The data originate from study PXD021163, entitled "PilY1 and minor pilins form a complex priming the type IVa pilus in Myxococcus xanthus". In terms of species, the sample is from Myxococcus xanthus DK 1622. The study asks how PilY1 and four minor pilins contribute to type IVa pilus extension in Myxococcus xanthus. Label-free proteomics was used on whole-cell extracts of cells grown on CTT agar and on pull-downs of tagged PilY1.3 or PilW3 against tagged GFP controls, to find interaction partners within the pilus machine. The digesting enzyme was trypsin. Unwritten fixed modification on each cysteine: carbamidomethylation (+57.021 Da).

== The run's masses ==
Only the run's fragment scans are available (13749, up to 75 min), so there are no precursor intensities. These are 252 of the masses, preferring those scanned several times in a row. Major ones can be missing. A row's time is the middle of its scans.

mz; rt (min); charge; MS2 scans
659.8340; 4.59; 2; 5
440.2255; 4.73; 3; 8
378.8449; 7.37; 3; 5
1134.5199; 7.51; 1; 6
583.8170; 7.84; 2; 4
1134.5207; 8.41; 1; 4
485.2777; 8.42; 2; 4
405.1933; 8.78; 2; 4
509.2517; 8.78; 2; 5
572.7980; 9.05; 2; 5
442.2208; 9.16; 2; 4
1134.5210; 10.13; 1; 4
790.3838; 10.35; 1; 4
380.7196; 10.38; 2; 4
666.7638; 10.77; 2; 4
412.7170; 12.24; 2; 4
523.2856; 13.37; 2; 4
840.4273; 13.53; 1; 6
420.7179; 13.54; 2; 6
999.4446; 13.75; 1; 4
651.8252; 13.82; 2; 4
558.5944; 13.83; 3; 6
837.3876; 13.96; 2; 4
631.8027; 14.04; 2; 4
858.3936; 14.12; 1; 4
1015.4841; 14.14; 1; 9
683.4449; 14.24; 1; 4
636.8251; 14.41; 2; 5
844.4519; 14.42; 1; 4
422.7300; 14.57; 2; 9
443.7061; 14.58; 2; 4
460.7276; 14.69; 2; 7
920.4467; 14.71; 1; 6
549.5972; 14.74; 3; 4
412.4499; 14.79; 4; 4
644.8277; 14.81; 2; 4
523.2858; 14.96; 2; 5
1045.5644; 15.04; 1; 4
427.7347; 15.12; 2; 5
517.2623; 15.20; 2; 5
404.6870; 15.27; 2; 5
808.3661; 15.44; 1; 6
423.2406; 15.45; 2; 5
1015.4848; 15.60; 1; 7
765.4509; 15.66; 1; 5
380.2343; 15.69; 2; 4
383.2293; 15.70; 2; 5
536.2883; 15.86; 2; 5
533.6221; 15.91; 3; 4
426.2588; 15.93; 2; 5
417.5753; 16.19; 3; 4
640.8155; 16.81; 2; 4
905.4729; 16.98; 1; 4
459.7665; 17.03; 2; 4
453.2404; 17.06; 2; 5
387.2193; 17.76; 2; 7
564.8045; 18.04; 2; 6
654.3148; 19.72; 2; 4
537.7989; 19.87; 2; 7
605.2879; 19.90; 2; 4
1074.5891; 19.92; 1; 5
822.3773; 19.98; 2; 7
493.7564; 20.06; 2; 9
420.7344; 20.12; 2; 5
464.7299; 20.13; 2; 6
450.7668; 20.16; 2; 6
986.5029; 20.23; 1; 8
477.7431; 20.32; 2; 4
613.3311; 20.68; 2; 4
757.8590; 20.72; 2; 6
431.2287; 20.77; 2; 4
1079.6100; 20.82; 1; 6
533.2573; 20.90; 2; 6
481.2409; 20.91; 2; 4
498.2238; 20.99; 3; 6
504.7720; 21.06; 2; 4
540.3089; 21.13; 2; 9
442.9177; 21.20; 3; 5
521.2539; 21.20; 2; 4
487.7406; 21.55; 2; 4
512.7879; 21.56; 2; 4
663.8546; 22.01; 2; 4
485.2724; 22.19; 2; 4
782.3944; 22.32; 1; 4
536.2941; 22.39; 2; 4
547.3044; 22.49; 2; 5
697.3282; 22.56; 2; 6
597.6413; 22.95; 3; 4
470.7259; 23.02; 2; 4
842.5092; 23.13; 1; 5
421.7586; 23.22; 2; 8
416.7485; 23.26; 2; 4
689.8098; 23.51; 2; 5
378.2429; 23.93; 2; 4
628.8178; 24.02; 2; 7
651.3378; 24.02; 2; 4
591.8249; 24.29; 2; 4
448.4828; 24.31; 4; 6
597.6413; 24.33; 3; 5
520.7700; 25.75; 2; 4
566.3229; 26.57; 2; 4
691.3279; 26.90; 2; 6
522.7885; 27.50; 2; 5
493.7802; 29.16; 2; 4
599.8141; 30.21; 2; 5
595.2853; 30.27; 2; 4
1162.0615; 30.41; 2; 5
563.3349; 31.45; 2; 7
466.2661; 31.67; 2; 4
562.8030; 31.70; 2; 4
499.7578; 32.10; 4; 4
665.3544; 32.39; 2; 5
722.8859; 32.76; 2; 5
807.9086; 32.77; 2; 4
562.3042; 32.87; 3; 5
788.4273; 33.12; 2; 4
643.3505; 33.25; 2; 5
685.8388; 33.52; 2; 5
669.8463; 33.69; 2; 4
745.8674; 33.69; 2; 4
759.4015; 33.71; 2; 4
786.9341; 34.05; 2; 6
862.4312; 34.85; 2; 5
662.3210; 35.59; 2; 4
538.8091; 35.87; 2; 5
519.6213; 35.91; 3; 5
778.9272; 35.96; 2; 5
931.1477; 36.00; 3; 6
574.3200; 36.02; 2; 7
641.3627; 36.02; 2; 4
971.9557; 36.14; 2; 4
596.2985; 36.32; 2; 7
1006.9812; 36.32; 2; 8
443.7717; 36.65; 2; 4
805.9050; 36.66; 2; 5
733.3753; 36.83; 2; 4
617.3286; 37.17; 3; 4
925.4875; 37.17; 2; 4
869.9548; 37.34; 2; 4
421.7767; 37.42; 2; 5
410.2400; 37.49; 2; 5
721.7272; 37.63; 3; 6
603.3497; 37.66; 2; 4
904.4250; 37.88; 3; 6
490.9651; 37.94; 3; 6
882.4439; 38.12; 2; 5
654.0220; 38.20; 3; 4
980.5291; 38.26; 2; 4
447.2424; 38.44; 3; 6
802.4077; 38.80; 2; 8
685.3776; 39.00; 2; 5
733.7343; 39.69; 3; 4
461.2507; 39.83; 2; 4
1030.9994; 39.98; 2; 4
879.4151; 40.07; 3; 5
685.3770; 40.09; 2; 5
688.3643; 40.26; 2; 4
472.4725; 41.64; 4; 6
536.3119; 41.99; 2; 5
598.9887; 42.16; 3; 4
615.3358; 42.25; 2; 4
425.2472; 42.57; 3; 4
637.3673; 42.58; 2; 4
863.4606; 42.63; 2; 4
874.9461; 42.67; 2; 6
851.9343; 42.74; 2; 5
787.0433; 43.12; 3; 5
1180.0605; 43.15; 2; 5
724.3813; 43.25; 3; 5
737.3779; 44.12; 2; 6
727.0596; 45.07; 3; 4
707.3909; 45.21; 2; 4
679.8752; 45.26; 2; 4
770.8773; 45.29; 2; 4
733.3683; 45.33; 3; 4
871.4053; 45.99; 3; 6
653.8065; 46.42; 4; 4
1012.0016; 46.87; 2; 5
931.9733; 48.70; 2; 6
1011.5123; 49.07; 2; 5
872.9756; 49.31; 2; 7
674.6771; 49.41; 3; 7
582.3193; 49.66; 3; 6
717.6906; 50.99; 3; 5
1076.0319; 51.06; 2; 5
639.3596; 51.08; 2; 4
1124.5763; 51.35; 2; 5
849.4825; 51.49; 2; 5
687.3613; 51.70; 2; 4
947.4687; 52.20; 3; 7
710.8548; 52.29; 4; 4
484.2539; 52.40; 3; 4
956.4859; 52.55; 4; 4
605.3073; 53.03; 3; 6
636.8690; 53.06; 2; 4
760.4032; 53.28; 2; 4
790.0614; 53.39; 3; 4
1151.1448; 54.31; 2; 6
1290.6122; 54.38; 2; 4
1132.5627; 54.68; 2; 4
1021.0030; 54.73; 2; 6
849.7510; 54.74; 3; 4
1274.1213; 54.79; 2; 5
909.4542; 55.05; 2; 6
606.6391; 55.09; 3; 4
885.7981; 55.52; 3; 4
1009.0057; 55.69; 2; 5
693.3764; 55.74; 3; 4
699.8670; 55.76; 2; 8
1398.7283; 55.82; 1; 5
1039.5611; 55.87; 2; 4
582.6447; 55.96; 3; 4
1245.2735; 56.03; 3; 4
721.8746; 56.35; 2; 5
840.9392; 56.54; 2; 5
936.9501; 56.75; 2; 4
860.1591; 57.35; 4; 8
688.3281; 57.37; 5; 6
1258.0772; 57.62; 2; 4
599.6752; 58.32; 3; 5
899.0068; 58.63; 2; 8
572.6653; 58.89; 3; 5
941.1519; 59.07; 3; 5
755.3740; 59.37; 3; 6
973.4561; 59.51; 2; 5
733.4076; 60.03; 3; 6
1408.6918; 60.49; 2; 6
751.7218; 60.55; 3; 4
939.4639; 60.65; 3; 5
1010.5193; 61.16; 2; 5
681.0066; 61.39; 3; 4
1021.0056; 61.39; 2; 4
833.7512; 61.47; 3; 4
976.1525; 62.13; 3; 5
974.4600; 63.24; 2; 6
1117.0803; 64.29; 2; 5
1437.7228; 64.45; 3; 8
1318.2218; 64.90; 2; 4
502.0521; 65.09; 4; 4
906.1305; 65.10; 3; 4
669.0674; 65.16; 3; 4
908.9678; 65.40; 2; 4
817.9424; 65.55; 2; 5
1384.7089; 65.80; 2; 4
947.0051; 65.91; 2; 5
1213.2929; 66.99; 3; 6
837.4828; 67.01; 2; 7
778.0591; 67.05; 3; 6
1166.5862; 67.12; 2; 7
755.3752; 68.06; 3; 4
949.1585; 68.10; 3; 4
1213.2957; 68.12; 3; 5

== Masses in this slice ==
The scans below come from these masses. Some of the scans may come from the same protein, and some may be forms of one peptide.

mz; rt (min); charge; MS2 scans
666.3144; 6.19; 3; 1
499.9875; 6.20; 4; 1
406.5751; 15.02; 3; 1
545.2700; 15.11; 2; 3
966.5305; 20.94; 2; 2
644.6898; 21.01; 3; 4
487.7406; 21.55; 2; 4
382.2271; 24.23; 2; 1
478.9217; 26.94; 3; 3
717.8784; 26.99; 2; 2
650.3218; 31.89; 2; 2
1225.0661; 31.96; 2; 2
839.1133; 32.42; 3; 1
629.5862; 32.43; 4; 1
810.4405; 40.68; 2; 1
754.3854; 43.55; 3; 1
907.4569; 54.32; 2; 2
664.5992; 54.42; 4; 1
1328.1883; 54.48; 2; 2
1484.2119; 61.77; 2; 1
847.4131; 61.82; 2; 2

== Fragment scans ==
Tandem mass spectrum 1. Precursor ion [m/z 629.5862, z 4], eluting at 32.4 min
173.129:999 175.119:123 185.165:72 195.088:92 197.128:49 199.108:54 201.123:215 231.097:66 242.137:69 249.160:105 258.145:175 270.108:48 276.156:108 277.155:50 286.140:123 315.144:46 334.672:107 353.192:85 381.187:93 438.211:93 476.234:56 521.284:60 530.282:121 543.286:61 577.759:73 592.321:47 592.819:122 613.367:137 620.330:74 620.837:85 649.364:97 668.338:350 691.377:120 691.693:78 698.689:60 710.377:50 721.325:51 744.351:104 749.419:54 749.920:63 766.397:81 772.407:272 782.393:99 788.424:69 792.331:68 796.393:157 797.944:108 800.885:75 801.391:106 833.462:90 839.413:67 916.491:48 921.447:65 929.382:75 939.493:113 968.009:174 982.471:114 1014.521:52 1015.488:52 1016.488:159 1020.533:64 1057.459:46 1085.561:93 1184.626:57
Call: TVSVGHGPDAPSLLVAGRPVEAEEK, confident
From: Serine/threonine protein kinase (MXAN_1163, Q1DD50)
Interpreted peaks: 173.129: a2, 195.088: internal GH, 197.128: internal PV, 201.123: b2, 258.145: y2-H2O, 270.108: internal GPD, 276.156: y2, 381.187: internal SVGH, 476.234: y4, 543.286: y10^2, 592.819: y11^2, 649.364: y12^2, 691.377: y20^3, 710.377: y21^3, 749.419: y14^2, 749.920: y14^2+i, 772.407: y23^3, 797.944: y15^2, 801.391: y7, 833.462: y16^2, 921.447: b10, 939.493: y18^2, 968.009: y19^2, 1014.521: y9, 1020.533: b21^2, 1085.561: y10, 1184.626: y11

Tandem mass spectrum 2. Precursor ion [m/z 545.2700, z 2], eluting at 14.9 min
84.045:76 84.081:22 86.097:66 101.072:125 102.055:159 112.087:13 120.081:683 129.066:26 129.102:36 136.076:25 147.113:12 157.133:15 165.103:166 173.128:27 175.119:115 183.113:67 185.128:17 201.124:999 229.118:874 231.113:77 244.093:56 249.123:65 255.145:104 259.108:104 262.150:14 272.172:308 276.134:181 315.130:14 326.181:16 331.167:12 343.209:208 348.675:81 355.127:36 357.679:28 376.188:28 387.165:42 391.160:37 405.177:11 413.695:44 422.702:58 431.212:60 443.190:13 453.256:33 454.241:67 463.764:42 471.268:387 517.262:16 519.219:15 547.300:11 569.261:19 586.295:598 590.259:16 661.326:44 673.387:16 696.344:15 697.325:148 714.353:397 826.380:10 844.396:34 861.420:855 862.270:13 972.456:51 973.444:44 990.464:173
Call: VEFQDQAPR, confident
From: TonB-dependent transporter Oar (oar, P38370)
Interpreted peaks: 84.045: imm. E-H2O, 101.072: imm. Q, 102.055: imm. E, 112.087: imm. R-NH3, 120.081: imm. F, 175.119: y1, 201.124: a2, 229.118: b2, 244.093: internal QD, 255.145: y2-NH3, 272.172: y2, 276.134: internal FQ, 315.130: internal DQA, 326.181: y3-NH3, 343.209: y3, 348.675: y6-H2O^2, 357.679: y6^2, 376.188: b3, 387.165: internal EFQ-H2O, 391.160: internal FQD, 405.177: internal EFQ, 422.702: y7-NH3^2, 431.212: y7^2, 443.190: internal QDQA, 453.256: y4-H2O, 454.241: y4-NH3, 471.268: y4, 519.219: internal FQDQ, 586.295: y5, 696.344: y6-H2O, 697.325: y6-NH3, 714.353: y6, 844.396: y7-NH3, 861.420: y7, 972.456: y8-H2O, 973.444: y8-NH3, 990.464: y8

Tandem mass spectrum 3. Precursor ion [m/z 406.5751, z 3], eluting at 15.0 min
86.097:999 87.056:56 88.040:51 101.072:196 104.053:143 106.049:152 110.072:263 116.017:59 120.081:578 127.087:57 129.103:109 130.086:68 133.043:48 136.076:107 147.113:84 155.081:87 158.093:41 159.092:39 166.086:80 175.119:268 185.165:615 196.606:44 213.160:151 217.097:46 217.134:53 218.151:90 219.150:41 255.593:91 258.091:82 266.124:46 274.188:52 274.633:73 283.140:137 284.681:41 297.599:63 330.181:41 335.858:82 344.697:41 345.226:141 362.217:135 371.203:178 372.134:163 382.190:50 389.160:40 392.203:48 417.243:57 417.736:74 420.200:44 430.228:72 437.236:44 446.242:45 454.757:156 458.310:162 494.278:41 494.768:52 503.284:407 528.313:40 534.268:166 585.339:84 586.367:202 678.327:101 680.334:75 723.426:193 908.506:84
Call: IVPGQHQLAVR, confident
From: Dihydrolipoamide acetyltransferase (MXAN_1924, Q1DB05)
Interpreted peaks: 86.097: imm. L/I, 101.072: imm. Q, 110.072: imm. H, 127.087: internal PG-CO, 155.081: internal PG, 158.093: y1-NH3, 175.119: y1, 185.165: a2, 213.160: b2, 266.124: internal QH, 274.188: y2, 283.140: internal PGQ, 335.858: y9^3, 345.226: y3, 362.217: y6^2, 417.736: y7-NH3^2, 420.200: internal PGQH, 446.242: y8-NH3^2, 454.757: y8^2, 458.310: y4, 494.768: y9-NH3^2, 503.284: y9^2, 586.367: y5, 723.426: y6, 908.506: y8
Probably co-isolated: RVDYVGPQVGK, charge 3, m/z 406.56; its peaks: 147.113: y1, 371.203: b3, 528.313: y5, 534.268: b4, 585.339: y6

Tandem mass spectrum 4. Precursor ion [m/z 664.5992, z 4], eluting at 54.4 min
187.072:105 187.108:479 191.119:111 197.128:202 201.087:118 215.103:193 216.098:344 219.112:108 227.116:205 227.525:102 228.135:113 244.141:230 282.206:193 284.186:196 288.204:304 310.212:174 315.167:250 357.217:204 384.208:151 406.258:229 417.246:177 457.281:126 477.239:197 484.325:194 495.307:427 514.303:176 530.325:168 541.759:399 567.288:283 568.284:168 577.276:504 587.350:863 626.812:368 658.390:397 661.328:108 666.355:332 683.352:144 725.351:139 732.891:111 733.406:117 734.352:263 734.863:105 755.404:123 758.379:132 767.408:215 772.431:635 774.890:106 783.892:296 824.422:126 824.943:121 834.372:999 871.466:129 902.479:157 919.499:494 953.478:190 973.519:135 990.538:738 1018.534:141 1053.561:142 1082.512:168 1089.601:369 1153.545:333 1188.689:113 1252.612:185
Call: SRPPEVTGEEAVSQVVAFNAGLELR, confident
From: DUF481 domain-containing protein (MXAN_6090, Q1CZE8)
Interpreted peaks: 187.072: internal GE, 187.108: internal VS, 191.119: internal AF-CO, 201.087: internal EA, 216.098: internal SQ, 219.112: internal AF, 227.116: b2-NH3, 228.135: internal QV, 244.141: b2, 288.204: y2, 315.167: internal VSQ, 384.208: b7^2, 417.246: y3, 477.239: b9^2, 530.325: y4, 541.759: b10^2, 567.288: b5, 577.276: b11^2, 587.350: y5, 626.812: b12^2, 658.390: y6, 661.328: b13-H2O^2, 666.355: b6, 725.351: b14-H2O^2, 734.352: b14^2, 755.404: y7-NH3, 767.408: b7, 772.431: y7, 774.890: b15-H2O^2, 783.892: b15^2, 824.422: b8, 902.479: y8-NH3, 919.499: y8, 953.478: b9, 973.519: y9-NH3, 990.538: y9, 1082.512: b10, 1089.601: y10, 1153.545: b11, 1188.689: y11, 1252.612: b12

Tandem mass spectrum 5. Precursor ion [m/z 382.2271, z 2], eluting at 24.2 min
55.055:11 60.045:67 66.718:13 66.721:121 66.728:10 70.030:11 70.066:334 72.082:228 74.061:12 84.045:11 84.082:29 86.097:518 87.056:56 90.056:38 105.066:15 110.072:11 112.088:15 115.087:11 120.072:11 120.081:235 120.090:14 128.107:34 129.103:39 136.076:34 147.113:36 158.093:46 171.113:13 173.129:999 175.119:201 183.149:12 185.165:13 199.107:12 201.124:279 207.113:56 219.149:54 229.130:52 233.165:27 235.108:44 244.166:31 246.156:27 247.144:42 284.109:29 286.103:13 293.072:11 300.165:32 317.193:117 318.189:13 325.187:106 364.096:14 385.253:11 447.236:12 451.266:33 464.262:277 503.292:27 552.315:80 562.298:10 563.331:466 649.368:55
Call: SIVFAAR, confident
From: Peptidase, S9C (Acylaminoacyl-peptidase) subfamily (MXAN_6601, Q1CY03)
Interpreted peaks: 60.045: a1, 72.082: imm. V, 86.097: imm. L/I, 112.088: imm. R-NH3, 120.081: imm. F, 158.093: y1-NH3, 173.129: a2, 175.119: y1, 201.124: b2, 219.149: internal VF-CO, 229.130: y2-NH3, 246.156: y2, 247.144: internal VF, 300.165: y3-NH3, 317.193: y3, 447.236: y4-NH3, 464.262: y4, 563.331: y5

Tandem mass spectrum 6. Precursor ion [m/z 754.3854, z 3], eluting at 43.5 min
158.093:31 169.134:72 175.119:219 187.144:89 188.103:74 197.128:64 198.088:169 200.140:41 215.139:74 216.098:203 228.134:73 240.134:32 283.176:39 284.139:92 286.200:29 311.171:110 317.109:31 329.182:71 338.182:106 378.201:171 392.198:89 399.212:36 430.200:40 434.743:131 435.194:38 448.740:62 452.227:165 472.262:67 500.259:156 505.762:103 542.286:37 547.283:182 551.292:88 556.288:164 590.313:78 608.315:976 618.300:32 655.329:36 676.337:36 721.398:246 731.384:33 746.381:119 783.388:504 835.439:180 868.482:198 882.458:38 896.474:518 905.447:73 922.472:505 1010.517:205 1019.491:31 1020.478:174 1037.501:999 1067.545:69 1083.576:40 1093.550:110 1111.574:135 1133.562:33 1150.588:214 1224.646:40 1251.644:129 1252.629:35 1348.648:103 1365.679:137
Call: GAGGRTPWINTIDSNIGVNYR, confident
From: TonB-dependent transporter Oar (oar, P38370)
Interpreted peaks: 158.093: a3, 175.119: y1, 187.144: internal TI-CO, 188.103: internal NT-CO, 197.128: internal TI-H2O, 198.088: internal NT-H2O, 200.140: internal IN-CO, 215.139: internal TI, 216.098: internal NT, 228.134: internal IN, 284.139: internal PW, 311.171: internal INT-H2O, 317.109: internal DSN, 329.182: internal INT, 338.182: y2, 392.198: b8^2, 399.212: b5, 435.194: y3-NH3, 448.740: b9^2, 452.227: y3, 472.262: a6, 500.259: b6, 505.762: b10^2, 547.283: b11-H2O^2, 551.292: y4, 556.288: b11^2, 608.315: y5, 721.398: y6, 783.388: b8, 835.439: y7, 868.482: a9, 896.474: b9, 905.447: y8-NH3, 922.472: y8, 1010.517: b10, 1019.491: y9-H2O, 1020.478: y9-NH3, 1037.501: y9, 1083.576: a11, 1093.550: b11-H2O, 1111.574: b11, 1133.562: y10-NH3, 1150.588: y10, 1224.646: b12, 1251.644: y11, 1348.648: y12-NH3, 1365.679: y12

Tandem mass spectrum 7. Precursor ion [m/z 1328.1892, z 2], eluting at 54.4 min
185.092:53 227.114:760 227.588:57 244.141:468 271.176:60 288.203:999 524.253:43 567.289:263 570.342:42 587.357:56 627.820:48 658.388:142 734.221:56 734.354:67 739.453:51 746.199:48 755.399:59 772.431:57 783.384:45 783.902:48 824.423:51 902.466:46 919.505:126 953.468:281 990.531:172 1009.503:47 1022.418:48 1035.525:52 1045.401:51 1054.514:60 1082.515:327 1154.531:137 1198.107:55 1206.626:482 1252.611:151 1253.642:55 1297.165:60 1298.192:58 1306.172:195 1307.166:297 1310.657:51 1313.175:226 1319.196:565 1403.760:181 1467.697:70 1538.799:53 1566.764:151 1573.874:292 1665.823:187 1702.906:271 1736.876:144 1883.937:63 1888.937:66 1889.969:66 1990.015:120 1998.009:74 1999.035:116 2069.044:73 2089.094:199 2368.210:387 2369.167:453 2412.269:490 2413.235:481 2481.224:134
The same neutral mass as scan 4, in a different charge state and at about the same time. Shared peaks include scan 4's b14^2, b15^2, y2, y5, y6, y7, y8 and y9.
Call: SRPPEVTGEEAVSQVVAFNAGLELR, confident
From: DUF481 domain-containing protein (MXAN_6090, Q1CZE8)
Interpreted peaks: 227.114: b2-NH3, 244.141: b2, 271.176: y2-NH3, 288.203: y2, 567.289: b5, 587.357: y5, 658.388: y6, 734.354: b14^2, 755.399: y7-NH3, 772.431: y7, 783.902: b15^2, 824.423: b8, 902.466: y8-NH3, 919.505: y8, 953.468: b9, 990.531: y9, 1054.514: b21-H2O^2, 1082.515: b10, 1198.107: y23-NH3^2, 1206.626: y23^2, 1252.611: b12, 1319.196: prec-H2O^2, 1403.760: y13, 1467.697: b14, 1566.764: b15, 1573.874: y15, 1665.823: b16, 1702.906: y16, 1736.876: b17, 1883.937: b18, 1990.015: y19, 1998.009: b19, 2069.044: b20, 2089.094: y20, 2368.210: b23, 2412.269: y23, 2481.224: b24

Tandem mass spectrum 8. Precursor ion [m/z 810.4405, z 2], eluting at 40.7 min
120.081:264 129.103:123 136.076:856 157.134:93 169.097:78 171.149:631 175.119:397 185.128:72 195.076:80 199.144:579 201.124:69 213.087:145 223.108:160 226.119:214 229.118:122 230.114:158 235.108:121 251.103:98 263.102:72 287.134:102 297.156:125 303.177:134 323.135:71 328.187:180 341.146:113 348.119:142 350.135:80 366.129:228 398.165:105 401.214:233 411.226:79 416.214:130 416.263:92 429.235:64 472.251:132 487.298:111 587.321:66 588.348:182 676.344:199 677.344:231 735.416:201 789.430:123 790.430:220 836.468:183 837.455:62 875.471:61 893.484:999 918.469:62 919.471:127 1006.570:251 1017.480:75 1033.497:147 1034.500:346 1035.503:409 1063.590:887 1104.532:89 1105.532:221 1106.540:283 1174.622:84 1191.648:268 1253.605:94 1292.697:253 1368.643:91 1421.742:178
Call: VVETQGLGTFTALQR, confident
From: Peptidase, S9C (Acylaminoacyl-peptidase) subfamily (MXAN_6601, Q1CY03)
Interpreted peaks: 120.081: imm. F, 157.134: internal AL-CO, 171.149: a2, 175.119: y1, 185.128: internal AL, 199.144: b2, 201.124: internal VE-CO, 229.118: internal VE, 230.114: internal TQ, 287.134: internal TQG, 303.177: y2, 328.187: b3, 411.226: b4-H2O, 416.263: y3, 429.235: b4, 487.298: y4, 587.321: y11-H2O^2, 588.348: y5, 735.416: y6, 836.468: y7, 875.471: y8-H2O, 893.484: y8, 1006.570: y9, 1063.590: y10, 1174.622: y11-NH3, 1191.648: y11, 1292.697: y12, 1421.742: y13

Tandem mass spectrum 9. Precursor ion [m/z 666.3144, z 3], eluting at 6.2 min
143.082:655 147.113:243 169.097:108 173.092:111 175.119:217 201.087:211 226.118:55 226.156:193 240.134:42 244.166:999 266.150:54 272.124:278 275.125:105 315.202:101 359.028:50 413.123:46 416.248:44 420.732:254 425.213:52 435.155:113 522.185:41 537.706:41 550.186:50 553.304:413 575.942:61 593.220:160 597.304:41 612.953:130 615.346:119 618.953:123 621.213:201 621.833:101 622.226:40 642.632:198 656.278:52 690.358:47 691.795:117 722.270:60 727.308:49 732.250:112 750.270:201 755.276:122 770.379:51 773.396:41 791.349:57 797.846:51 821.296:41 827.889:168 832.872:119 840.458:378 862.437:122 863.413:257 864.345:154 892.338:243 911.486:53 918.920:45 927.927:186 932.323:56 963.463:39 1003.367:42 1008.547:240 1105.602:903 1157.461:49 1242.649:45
Call: AAEADCHHPPAPQAQTAPK, confident
From: DUF4920 domain-containing protein (MXAN_1455, Q1DCB1)
Interpreted peaks: 143.082: b2, 147.113: y1, 169.097: internal PA, 173.092: internal TA, 201.087: internal AE, 226.118: internal PQ, 226.156: y2-H2O, 244.166: y2, 266.150: internal PPA, 272.124: b3, 275.125: internal HH, 315.202: y3, 413.123: internal DCH, 416.248: y4, 420.732: y8^2, 425.213: internal PQAQ, 435.155: internal CHH, 550.186: internal DCHH, 553.304: y11^2, 575.942: y16^3, 615.346: y6, 618.953: y17^3, 621.833: y12^2, 642.632: y18^3, 690.358: y13^2, 691.795: b13^2, 727.308: b14^2, 755.276: b7, 770.379: y14^2, 791.349: b15^2, 827.889: y15^2, 832.872: b16-H2O^2, 840.458: y8, 863.413: y16^2, 864.345: a8, 892.338: b8, 911.486: y9, 918.920: y17-H2O^2, 927.927: y17^2, 1008.547: y10, 1105.602: y11, 1242.649: y12

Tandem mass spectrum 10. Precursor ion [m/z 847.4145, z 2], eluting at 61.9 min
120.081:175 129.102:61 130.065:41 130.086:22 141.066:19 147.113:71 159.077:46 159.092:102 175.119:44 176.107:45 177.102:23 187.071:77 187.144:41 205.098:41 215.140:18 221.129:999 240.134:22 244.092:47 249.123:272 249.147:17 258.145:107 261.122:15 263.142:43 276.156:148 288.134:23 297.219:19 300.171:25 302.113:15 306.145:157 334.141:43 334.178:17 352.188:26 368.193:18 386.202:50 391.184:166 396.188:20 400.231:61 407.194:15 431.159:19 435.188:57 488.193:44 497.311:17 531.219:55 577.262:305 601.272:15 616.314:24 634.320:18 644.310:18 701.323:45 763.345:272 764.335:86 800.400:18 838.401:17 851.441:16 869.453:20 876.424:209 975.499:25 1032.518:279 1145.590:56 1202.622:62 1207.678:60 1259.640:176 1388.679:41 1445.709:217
Call: TFGEGGLGVLWWDEK, confident
From: DUF481 domain-containing protein (MXAN_6090, Q1CZE8)
Interpreted peaks: 120.081: imm. F, 129.102: y1-H2O, 130.086: y1-NH3, 147.113: y1, 159.077: internal GE-CO, 159.092: imm. W, 177.102: internal FG-CO, 187.071: internal GE, 205.098: internal FG, 221.129: a2, 244.092: internal GEG, 249.123: b2, 258.145: y2-H2O, 276.156: y2, 288.134: b3-H2O, 300.171: internal LW, 302.113: internal WD, 306.145: b3, 334.141: internal FGE, 391.184: y3, 407.194: a4, 431.159: internal WDE, 435.188: b4, 488.193: internal WWD, 531.219: b6-H2O, 577.262: y4, 644.310: b7-H2O, 701.323: b8-H2O, 763.345: y5, 800.400: b9-H2O, 838.401: prec-H2O^2, 876.424: y6, 975.499: y7, 1032.518: y8, 1145.590: y9, 1202.622: y10, 1259.640: y11, 1388.679: y12, 1445.709: y13

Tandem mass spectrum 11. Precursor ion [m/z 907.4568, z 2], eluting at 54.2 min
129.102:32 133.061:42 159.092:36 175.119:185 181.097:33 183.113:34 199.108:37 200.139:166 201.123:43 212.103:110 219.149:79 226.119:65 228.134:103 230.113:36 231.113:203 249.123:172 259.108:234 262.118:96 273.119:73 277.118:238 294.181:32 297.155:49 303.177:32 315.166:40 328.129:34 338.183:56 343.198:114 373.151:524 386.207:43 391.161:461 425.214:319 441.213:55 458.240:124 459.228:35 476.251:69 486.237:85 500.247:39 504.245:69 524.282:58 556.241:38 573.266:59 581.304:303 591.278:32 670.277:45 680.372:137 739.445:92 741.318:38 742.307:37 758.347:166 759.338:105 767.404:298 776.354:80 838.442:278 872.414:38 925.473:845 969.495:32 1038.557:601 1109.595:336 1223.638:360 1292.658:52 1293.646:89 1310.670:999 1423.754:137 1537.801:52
Call: EFNISNALSASVGVSYR, confident
From: TonB-dependent transporter Oar (oar, P38370)
Interpreted peaks: 175.119: y1, 183.113: internal IS-H2O, 200.139: internal NI-CO, 201.123: internal IS, 228.134: internal NI, 249.123: a2, 259.108: b2-H2O, 262.118: internal FN, 273.119: internal SNA, 277.118: b2, 297.155: internal NIS-H2O, 315.166: internal NIS, 338.183: y2, 343.198: internal ALSA, 373.151: b3-H2O, 391.161: b3, 425.214: y3, 476.251: a4, 486.237: b4-H2O, 504.245: b4, 524.282: y4, 573.266: b5-H2O, 581.304: y5, 591.278: b5, 680.372: y6, 758.347: b7-H2O, 759.338: b7-NH3, 767.404: y7, 776.354: b7, 838.442: y8, 872.414: b8-NH3, 925.473: y9, 1038.557: y10, 1109.595: y11, 1223.638: y12, 1292.658: y13-H2O, 1293.646: y13-NH3, 1310.670: y13, 1423.754: y14, 1537.801: y15

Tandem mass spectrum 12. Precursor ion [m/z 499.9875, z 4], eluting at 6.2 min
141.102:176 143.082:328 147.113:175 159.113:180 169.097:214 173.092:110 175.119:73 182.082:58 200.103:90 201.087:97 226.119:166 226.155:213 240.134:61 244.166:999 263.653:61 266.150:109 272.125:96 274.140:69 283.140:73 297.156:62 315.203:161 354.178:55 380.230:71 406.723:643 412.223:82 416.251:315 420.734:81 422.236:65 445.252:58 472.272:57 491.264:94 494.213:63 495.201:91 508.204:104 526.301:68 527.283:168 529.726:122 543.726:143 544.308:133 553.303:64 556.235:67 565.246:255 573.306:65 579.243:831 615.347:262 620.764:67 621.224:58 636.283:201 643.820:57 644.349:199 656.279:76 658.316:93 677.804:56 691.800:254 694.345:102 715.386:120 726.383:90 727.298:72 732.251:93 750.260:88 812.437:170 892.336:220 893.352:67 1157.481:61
Same neutral mass as scan 9, in a different charge state and at about the same time. Shared peaks include scan 9's b13^2, y1, y2, y3, y4, y6, y8^2 and y11^2.
Call: AAEADCHHPPAPQAQTAPK, confident
From: DUF4920 domain-containing protein (MXAN_1455, Q1DCB1)
Interpreted peaks: 141.102: internal PA-CO, 143.082: b2, 147.113: y1, 169.097: internal PA, 173.092: internal TA, 200.103: internal QA, 201.087: internal AE, 226.119: internal PQ, 226.155: y2-H2O, 244.166: y2, 263.653: y5-H2O^2, 266.150: internal PPA, 272.125: b3, 297.156: internal APQ, 315.203: y3, 412.223: y8-NH3^2, 416.251: y4, 420.734: y8^2, 491.264: internal PPAPQ, 495.201: b9^2, 526.301: y5-H2O, 527.283: y5-NH3, 543.726: b10^2, 544.308: y5, 553.303: y11^2, 579.243: b11^2, 615.347: y6, 691.800: b13^2, 726.383: y7-NH3, 892.336: b8, 1157.481: b11

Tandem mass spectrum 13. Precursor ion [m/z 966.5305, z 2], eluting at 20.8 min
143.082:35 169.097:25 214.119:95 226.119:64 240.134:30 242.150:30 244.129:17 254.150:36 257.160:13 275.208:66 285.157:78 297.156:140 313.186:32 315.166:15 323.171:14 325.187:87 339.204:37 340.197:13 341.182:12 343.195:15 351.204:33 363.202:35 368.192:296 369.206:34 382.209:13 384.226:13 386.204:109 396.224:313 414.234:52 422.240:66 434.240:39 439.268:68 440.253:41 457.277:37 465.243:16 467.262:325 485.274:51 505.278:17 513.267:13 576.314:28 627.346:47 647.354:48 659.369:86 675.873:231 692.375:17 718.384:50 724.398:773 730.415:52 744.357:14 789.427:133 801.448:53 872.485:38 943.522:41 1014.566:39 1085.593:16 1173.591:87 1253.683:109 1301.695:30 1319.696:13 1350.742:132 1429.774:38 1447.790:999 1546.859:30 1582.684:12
Call: AAAATVPPPAAAAAAAPATDKK, confident
From: DUF481 domain-containing protein (MXAN_6090, Q1CZE8)
Interpreted peaks: 143.082: b2, 169.097: internal PA, 214.119: b3, 240.134: internal PAA, 244.129: internal DK, 257.160: a4, 275.208: y2, 285.157: b4, 315.166: internal AAAT, 341.182: internal APAT, 363.202: internal PPPA, 368.192: b5-H2O, 382.209: internal PAAAA, 386.204: b5, 434.240: internal PPPAA, 457.277: a6, 467.262: b6-H2O, 485.274: b6, 505.278: internal PPPAAA, 513.267: internal PATDK, 627.346: y14^2, 659.369: y6, 675.873: y15^2, 724.398: y16^2, 730.415: y7, 801.448: y8, 872.485: y9, 943.522: y10, 1014.566: y11, 1085.593: y12, 1253.683: y14, 1350.742: y15, 1429.774: y16-H2O, 1447.790: y16, 1546.859: y17

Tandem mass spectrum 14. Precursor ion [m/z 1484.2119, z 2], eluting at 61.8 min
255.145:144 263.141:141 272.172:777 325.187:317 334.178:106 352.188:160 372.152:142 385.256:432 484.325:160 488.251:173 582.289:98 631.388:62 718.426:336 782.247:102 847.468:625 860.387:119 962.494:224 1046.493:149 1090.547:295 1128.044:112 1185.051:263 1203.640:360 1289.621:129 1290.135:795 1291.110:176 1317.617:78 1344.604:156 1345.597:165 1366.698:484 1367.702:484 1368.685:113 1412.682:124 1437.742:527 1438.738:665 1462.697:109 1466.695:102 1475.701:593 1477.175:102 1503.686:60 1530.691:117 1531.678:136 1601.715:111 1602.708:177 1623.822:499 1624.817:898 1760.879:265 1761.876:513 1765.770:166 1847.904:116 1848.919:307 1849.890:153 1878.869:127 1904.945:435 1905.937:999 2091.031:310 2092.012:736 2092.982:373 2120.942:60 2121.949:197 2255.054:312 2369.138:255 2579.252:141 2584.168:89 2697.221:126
Call: GSSGTPINYWGSHWAYLQDESFVLPR, confident
From: TonB-dependent transporter Oar (oar, P38370)
Interpreted peaks: 255.145: y2-NH3, 272.172: y2, 325.187: internal PIN, 334.178: internal SFV, 372.152: b5-H2O, 385.256: y3, 484.325: y4, 488.251: internal PINY, 582.289: b7-H2O, 631.388: y5, 718.426: y6, 847.468: y7, 860.387: b9-NH3, 962.494: y8, 1090.547: y9, 1203.640: y10, 1289.621: y21^2, 1344.604: b13, 1345.597: b13+i, 1366.698: y11, 1367.702: y11+i, 1368.685: y23^2, 1437.742: y12, 1438.738: y12+i, 1475.701: prec-NH3^2, 1530.691: b14, 1601.715: b15, 1602.708: b15+i, 1623.822: y13, 1624.817: y13+i, 1760.879: y14, 1761.876: y14+i, 1847.904: y15, 1904.945: y16, 2091.031: y17, 2120.942: b19

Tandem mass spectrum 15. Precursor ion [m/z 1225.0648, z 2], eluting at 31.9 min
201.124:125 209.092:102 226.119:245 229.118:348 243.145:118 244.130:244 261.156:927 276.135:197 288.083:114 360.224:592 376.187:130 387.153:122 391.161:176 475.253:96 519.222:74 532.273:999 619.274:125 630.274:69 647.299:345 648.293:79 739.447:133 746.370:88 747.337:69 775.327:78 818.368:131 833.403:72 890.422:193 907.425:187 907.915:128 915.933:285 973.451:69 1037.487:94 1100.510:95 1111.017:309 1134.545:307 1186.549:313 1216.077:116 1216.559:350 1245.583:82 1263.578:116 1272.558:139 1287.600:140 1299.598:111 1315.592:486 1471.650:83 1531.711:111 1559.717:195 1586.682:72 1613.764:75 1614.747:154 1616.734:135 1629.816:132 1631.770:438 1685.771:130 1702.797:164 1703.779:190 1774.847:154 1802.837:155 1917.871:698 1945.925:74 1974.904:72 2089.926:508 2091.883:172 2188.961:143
Compared with scan 2, this peptide measures about 1359.59 Da heavier. The peaks in common include scan 2's b2 and b3. Moved by the same mass, divided by the ion's charge: scan 2's y2 to 1631.770 (y15 here), y3 to 1702.797 (y16 here), y7^2 to 1111.017 (y20^2 here).
Call: VEFQDQAPRDEPFGSVDGDVNK, confident
From: TonB-dependent transporter Oar (oar, P38370)
Interpreted peaks: 201.124: a2, 229.118: b2, 243.145: y2-H2O, 244.130: y2-NH3, 261.156: y2, 276.135: internal FQ, 288.083: internal DGD, 360.224: y3, 376.187: b3, 387.153: internal VDGD, 391.161: internal FQD, 475.253: y4, 519.222: internal FQDQ, 532.273: y5, 619.274: b5, 630.274: y6-NH3, 647.299: y6, 746.370: y7, 747.337: b6, 818.368: b7, 833.403: y8, 890.422: y9, 907.425: y17-NH3^2, 915.933: y17^2, 973.451: y18^2, 1037.487: y10, 1111.017: y20^2, 1134.545: y11, 1186.549: b10, 1216.559: prec-NH3^2, 1245.583: y12-H2O, 1263.578: y12, 1287.600: a11, 1315.592: b11, 1531.711: a13, 1559.717: b13, 1613.764: y15-H2O, 1614.747: y15-NH3, 1616.734: b14, 1631.770: y15, 1685.771: b15-H2O, 1702.797: y16, 1703.779: b15, 1774.847: a16, 1802.837: b16, 1917.871: b17, 1974.904: b18, 2089.926: b19, 2188.961: b20

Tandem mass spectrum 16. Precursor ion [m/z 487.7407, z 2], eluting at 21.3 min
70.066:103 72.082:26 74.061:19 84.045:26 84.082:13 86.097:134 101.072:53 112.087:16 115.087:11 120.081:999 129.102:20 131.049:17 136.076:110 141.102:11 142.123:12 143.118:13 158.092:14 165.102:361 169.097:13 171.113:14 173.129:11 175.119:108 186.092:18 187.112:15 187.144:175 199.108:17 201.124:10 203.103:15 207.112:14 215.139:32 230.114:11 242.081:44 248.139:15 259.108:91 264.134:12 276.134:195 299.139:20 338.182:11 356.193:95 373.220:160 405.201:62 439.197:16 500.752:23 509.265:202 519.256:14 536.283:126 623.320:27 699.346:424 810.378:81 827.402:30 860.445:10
Call: FQYYPTR, confident
From: DUF481 domain-containing protein (MXAN_6090, Q1CZE8)
Interpreted peaks: 70.066: imm. P, 74.061: imm. T, 84.045: imm. Q-NH3, 101.072: imm. Q, 112.087: imm. R-NH3, 120.081: imm. F, 136.076: imm. Y, 158.092: y1-NH3, 171.113: internal PT-CO, 175.119: y1, 199.108: internal PT, 248.139: a2, 259.108: b2-NH3, 276.134: b2, 356.193: y3-NH3, 373.220: y3, 405.201: y6-H2O^2, 439.197: b3, 519.256: y4-NH3, 536.283: y4, 699.346: y5, 810.378: y6-NH3, 827.402: y6

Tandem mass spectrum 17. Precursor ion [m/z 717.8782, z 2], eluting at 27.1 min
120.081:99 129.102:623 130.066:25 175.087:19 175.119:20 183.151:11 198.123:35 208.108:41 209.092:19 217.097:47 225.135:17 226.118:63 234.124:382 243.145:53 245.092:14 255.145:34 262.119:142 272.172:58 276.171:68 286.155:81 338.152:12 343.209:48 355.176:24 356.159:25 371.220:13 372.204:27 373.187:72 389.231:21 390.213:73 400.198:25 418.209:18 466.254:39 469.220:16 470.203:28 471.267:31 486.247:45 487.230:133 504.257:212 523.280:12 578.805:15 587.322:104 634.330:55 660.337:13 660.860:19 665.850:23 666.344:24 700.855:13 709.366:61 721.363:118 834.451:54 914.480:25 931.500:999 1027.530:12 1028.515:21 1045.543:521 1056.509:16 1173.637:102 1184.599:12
Call: NFKNPLSYQAPR, confident
From: TonB-dependent transporter Oar (oar, P38370)
Interpreted peaks: 120.081: imm. F, 175.119: y1, 234.124: a2, 243.145: internal KN, 245.092: b2-NH3, 255.145: y2-NH3, 262.119: b2, 272.172: y2, 276.171: internal FK, 343.209: y3, 372.204: b3-H2O, 373.187: b3-NH3, 390.213: b3, 466.254: y8^2, 471.267: y4, 486.247: b4-H2O, 487.230: b4-NH3, 504.257: b4, 523.280: y9^2, 578.805: y10-NH3^2, 587.322: y10^2, 634.330: y5, 660.337: internal PLSYQA, 660.860: y11^2, 709.366: prec-NH3^2, 721.363: y6, 834.451: y7, 914.480: y8-NH3, 931.500: y8, 1027.530: y9-H2O, 1028.515: y9-NH3, 1045.543: y9, 1173.637: y10

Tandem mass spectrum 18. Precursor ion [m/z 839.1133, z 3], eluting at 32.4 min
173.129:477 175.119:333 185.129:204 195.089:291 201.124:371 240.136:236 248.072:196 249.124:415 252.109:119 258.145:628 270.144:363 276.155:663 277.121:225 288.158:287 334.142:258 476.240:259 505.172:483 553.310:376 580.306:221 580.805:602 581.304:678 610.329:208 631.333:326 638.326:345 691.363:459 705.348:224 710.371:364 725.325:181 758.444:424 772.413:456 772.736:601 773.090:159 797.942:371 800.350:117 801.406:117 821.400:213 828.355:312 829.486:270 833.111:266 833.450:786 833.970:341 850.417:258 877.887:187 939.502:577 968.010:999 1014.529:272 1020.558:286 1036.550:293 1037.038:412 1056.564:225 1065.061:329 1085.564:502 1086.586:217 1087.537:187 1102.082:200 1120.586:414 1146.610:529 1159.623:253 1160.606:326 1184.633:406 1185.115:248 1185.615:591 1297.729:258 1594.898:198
The same neutral mass as scan 1, at another charge and at about the same time. Shared peaks include that scan's y9, y10, y11, y15^2, y16^2, y18^2, y19^2 and y23^3.
Call: TVSVGHGPDAPSLLVAGRPVEAEEK, confident
From: Serine/threonine protein kinase (MXAN_1163, Q1DD50)
Interpreted peaks: 173.129: a2, 195.089: internal GH, 201.124: b2, 252.109: internal GHG, 258.145: y2-H2O, 270.144: b3-H2O, 276.155: y2, 288.158: b3, 476.240: y4, 553.310: a6, 581.304: b6, 638.326: b7, 772.413: y23^3, 797.942: y15^2, 801.406: y7, 833.111: prec-H2O^3, 833.450: y16^2, 850.417: b9, 939.502: y18^2, 968.010: y19^2, 1014.529: y9, 1020.558: b21^2, 1036.550: y20^2, 1056.564: y21-NH3^2, 1065.061: y21^2, 1085.564: y10, 1087.537: b12-H2O, 1120.586: b23^2, 1184.633: y11, 1185.115: b24^2, 1185.615: b24^2+i, 1297.729: y12, 1594.898: y15

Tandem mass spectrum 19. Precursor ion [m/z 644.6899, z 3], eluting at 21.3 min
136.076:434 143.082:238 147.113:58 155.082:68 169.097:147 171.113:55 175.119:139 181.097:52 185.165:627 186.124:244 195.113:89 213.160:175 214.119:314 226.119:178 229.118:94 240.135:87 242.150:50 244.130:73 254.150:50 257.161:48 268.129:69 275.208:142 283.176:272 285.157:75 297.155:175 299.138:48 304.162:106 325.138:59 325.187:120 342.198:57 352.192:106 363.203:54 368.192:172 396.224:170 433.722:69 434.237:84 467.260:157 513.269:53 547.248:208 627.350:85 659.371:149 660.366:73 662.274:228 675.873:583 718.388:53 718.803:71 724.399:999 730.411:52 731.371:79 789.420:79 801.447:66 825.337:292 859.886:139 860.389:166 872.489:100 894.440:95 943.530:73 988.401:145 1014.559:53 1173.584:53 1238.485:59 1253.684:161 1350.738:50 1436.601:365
Same neutral mass as scan 13, in a different charge state. Recurring here: that scan's y9, y10, y11, y14, y14^2, y15, y15^2 and y16^2.
Call: AAAATVPPPAAAAAAAPATDKK, confident
From: DUF481 domain-containing protein (MXAN_6090, Q1CZE8)
Interpreted peaks: 143.082: b2, 147.113: y1, 186.124: a3, 214.119: b3, 226.119: internal AAT-H2O, 240.135: internal PAA, 244.130: internal AAT, 257.161: a4, 275.208: y2, 285.157: b4, 363.203: internal PPPA, 368.192: b5-H2O, 434.237: internal PPPAA, 467.260: b6-H2O, 513.269: internal PATDK, 627.350: y14^2, 659.371: y6, 675.873: y15^2, 724.399: y16^2, 730.411: y7, 801.447: y8, 872.489: y9, 943.530: y10, 1014.559: y11, 1253.684: y14, 1350.738: y15
Probably co-isolated: LVPGKPTSYYYDNEER, charge 3, m/z 644.31; its peaks: 175.119: y1, 213.160: b2, 304.162: y2, 547.248: y4, 662.274: y5, 825.337: y6, 988.401: y7, 1436.601: y11

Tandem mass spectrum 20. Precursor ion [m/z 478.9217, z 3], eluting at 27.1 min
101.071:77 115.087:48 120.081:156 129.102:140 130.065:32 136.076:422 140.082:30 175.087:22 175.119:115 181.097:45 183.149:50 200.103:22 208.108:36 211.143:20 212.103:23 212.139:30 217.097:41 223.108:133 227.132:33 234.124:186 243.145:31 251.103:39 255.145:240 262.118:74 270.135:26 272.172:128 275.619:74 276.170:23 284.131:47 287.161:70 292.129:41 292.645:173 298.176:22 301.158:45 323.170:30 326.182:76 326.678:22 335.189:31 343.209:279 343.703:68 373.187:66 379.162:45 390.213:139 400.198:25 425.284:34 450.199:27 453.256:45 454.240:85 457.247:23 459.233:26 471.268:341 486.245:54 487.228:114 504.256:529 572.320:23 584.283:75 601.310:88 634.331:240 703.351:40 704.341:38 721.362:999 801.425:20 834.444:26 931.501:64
The same neutral mass as scan 17, in a different charge state and at about the same time. Recurring here: scan 17's y1, y2, y3, y4, y5, y6, y7 and y8.
Call: NFKNPLSYQAPR, confident
From: TonB-dependent transporter Oar (oar, P38370)
Interpreted peaks: 101.071: imm. Q, 120.081: imm. F, 136.076: imm. Y, 175.119: y1, 183.149: internal PL-CO, 200.103: internal QA, 211.143: internal PL, 212.103: internal NP, 223.108: internal SY-CO, 234.124: a2, 243.145: internal KN, 251.103: internal SY, 255.145: y2-NH3, 262.118: b2, 272.172: y2, 276.170: internal FK, 292.129: internal YQ, 292.645: b5-NH3^2, 298.176: internal PLS, 301.158: b5^2, 326.182: y3-NH3, 343.209: y3, 373.187: b3-NH3, 379.162: internal SYQ, 390.213: b3, 450.199: internal SYQA, 453.256: y4-H2O, 454.240: y4-NH3, 457.247: y8-H2O^2, 471.268: y4, 486.245: b4-H2O, 487.228: b4-NH3, 504.256: b4, 584.283: b5-NH3, 601.310: b5, 634.331: y5, 703.351: y6-H2O, 704.341: y6-NH3, 721.362: y6, 801.425: b7, 834.444: y7, 931.501: y8

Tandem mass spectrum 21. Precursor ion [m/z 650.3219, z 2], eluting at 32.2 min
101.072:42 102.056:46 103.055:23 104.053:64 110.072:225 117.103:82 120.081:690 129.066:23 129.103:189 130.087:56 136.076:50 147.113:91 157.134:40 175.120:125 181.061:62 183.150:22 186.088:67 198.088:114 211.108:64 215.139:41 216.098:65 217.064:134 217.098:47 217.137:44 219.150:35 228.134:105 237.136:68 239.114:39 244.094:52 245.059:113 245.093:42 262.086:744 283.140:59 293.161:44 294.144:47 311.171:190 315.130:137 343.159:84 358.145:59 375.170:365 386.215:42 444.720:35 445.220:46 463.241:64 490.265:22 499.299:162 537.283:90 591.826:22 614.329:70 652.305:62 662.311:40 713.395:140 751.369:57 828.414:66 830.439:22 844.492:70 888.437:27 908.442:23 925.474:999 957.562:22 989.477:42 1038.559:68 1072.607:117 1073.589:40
Call: M(ox)NLPDVDLGGPR, confident
From: DUF481 domain-containing protein (MXAN_6090, Q1CZE8)
Interpreted peaks: 104.053: imm. M, 175.120: y1, 198.088: b2-CH4SO, 228.134: internal NL, 245.059: b2-NH3, 262.086: b2, 311.171: b3-CH4SO, 343.159: internal DLGG, 358.145: b3-NH3, 375.170: b3, 386.215: y4, 463.241: y9^2, 499.299: y5, 614.329: y6, 713.395: y7, 828.414: y8, 908.442: y9-NH3, 925.474: y9, 1038.559: y10
Probably co-isolated: FNEDGTHDTTFGAGGVTHVDFGTGR, charge 4, m/z 649.54; its peaks: 537.283: y5, 652.305: y6, 751.369: y7, 888.437: y8, 989.477: y9

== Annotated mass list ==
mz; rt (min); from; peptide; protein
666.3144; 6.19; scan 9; AAEADCHHPPAPQAQTAPK; DUF4920 domain-containing protein (Q1DCB1)
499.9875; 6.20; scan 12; AAEADCHHPPAPQAQTAPK; DUF4920 domain-containing protein (Q1DCB1)
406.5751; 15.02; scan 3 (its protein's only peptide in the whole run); IVPGQHQLAVR; Dihydrolipoamide acetyltransferase (Q1DB05) (rests on one peptide)
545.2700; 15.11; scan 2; VEFQDQAPR; oar
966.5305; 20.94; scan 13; AAAATVPPPAAAAAAAPATDKK; DUF481 domain-containing protein (Q1CZE8)
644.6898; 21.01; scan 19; AAAATVPPPAAAAAAAPATDKK; DUF481 domain-containing protein (Q1CZE8)
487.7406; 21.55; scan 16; FQYYPTR; DUF481 domain-containing protein (Q1CZE8)
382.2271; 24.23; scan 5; SIVFAAR; Peptidase, S9C (Acylaminoacyl-peptidase) subfamily (Q1CY03)
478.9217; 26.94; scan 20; NFKNPLSYQAPR; oar
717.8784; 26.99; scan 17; NFKNPLSYQAPR; oar
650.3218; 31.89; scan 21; M(ox)NLPDVDLGGPR; DUF481 domain-containing protein (Q1CZE8)
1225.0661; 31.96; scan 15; VEFQDQAPRDEPFGSVDGDVNK; oar
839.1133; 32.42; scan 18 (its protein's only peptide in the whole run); TVSVGHGPDAPSLLVAGRPVEAEEK; Serine/threonine protein kinase (Q1DD50) (rests on one peptide)
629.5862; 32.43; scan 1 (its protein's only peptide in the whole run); TVSVGHGPDAPSLLVAGRPVEAEEK; Serine/threonine protein kinase (Q1DD50) (rests on one peptide)
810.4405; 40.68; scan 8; VVETQGLGTFTALQR; Peptidase, S9C (Acylaminoacyl-peptidase) subfamily (Q1CY03)
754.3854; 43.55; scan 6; GAGGRTPWINTIDSNIGVNYR; oar
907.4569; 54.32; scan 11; EFNISNALSASVGVSYR; oar
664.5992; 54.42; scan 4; SRPPEVTGEEAVSQVVAFNAGLELR; DUF481 domain-containing protein (Q1CZE8)
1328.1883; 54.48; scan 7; SRPPEVTGEEAVSQVVAFNAGLELR; DUF481 domain-containing protein (Q1CZE8)
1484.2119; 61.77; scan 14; GSSGTPINYWGSHWAYLQDESFVLPR; oar
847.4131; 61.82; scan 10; TFGEGGLGVLWWDEK; DUF481 domain-containing protein (Q1CZE8)

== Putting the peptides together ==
- Scans 2, 6, 11, 14, 15, 17 and 20: 6 peptides of TonB-dependent transporter Oar (oar, P38370). These scans cover residues 903-966 and 1018-1051 of its 1061 residues.
- Scans 4, 7, 10, 13, 16, 19 and 21: 5 peptides of DUF481 domain-containing protein (MXAN_6090, Q1CZE8). These scans cover residues 71-92, 142-166, 195-209 and 232-250 of its 330 residues.
- Scans 5 and 8: 2 peptides of Peptidase, S9C (Acylaminoacyl-peptidase) subfamily (MXAN_6601, Q1CY03). These scans cover residues 285-291 and 676-690 of its 730 residues.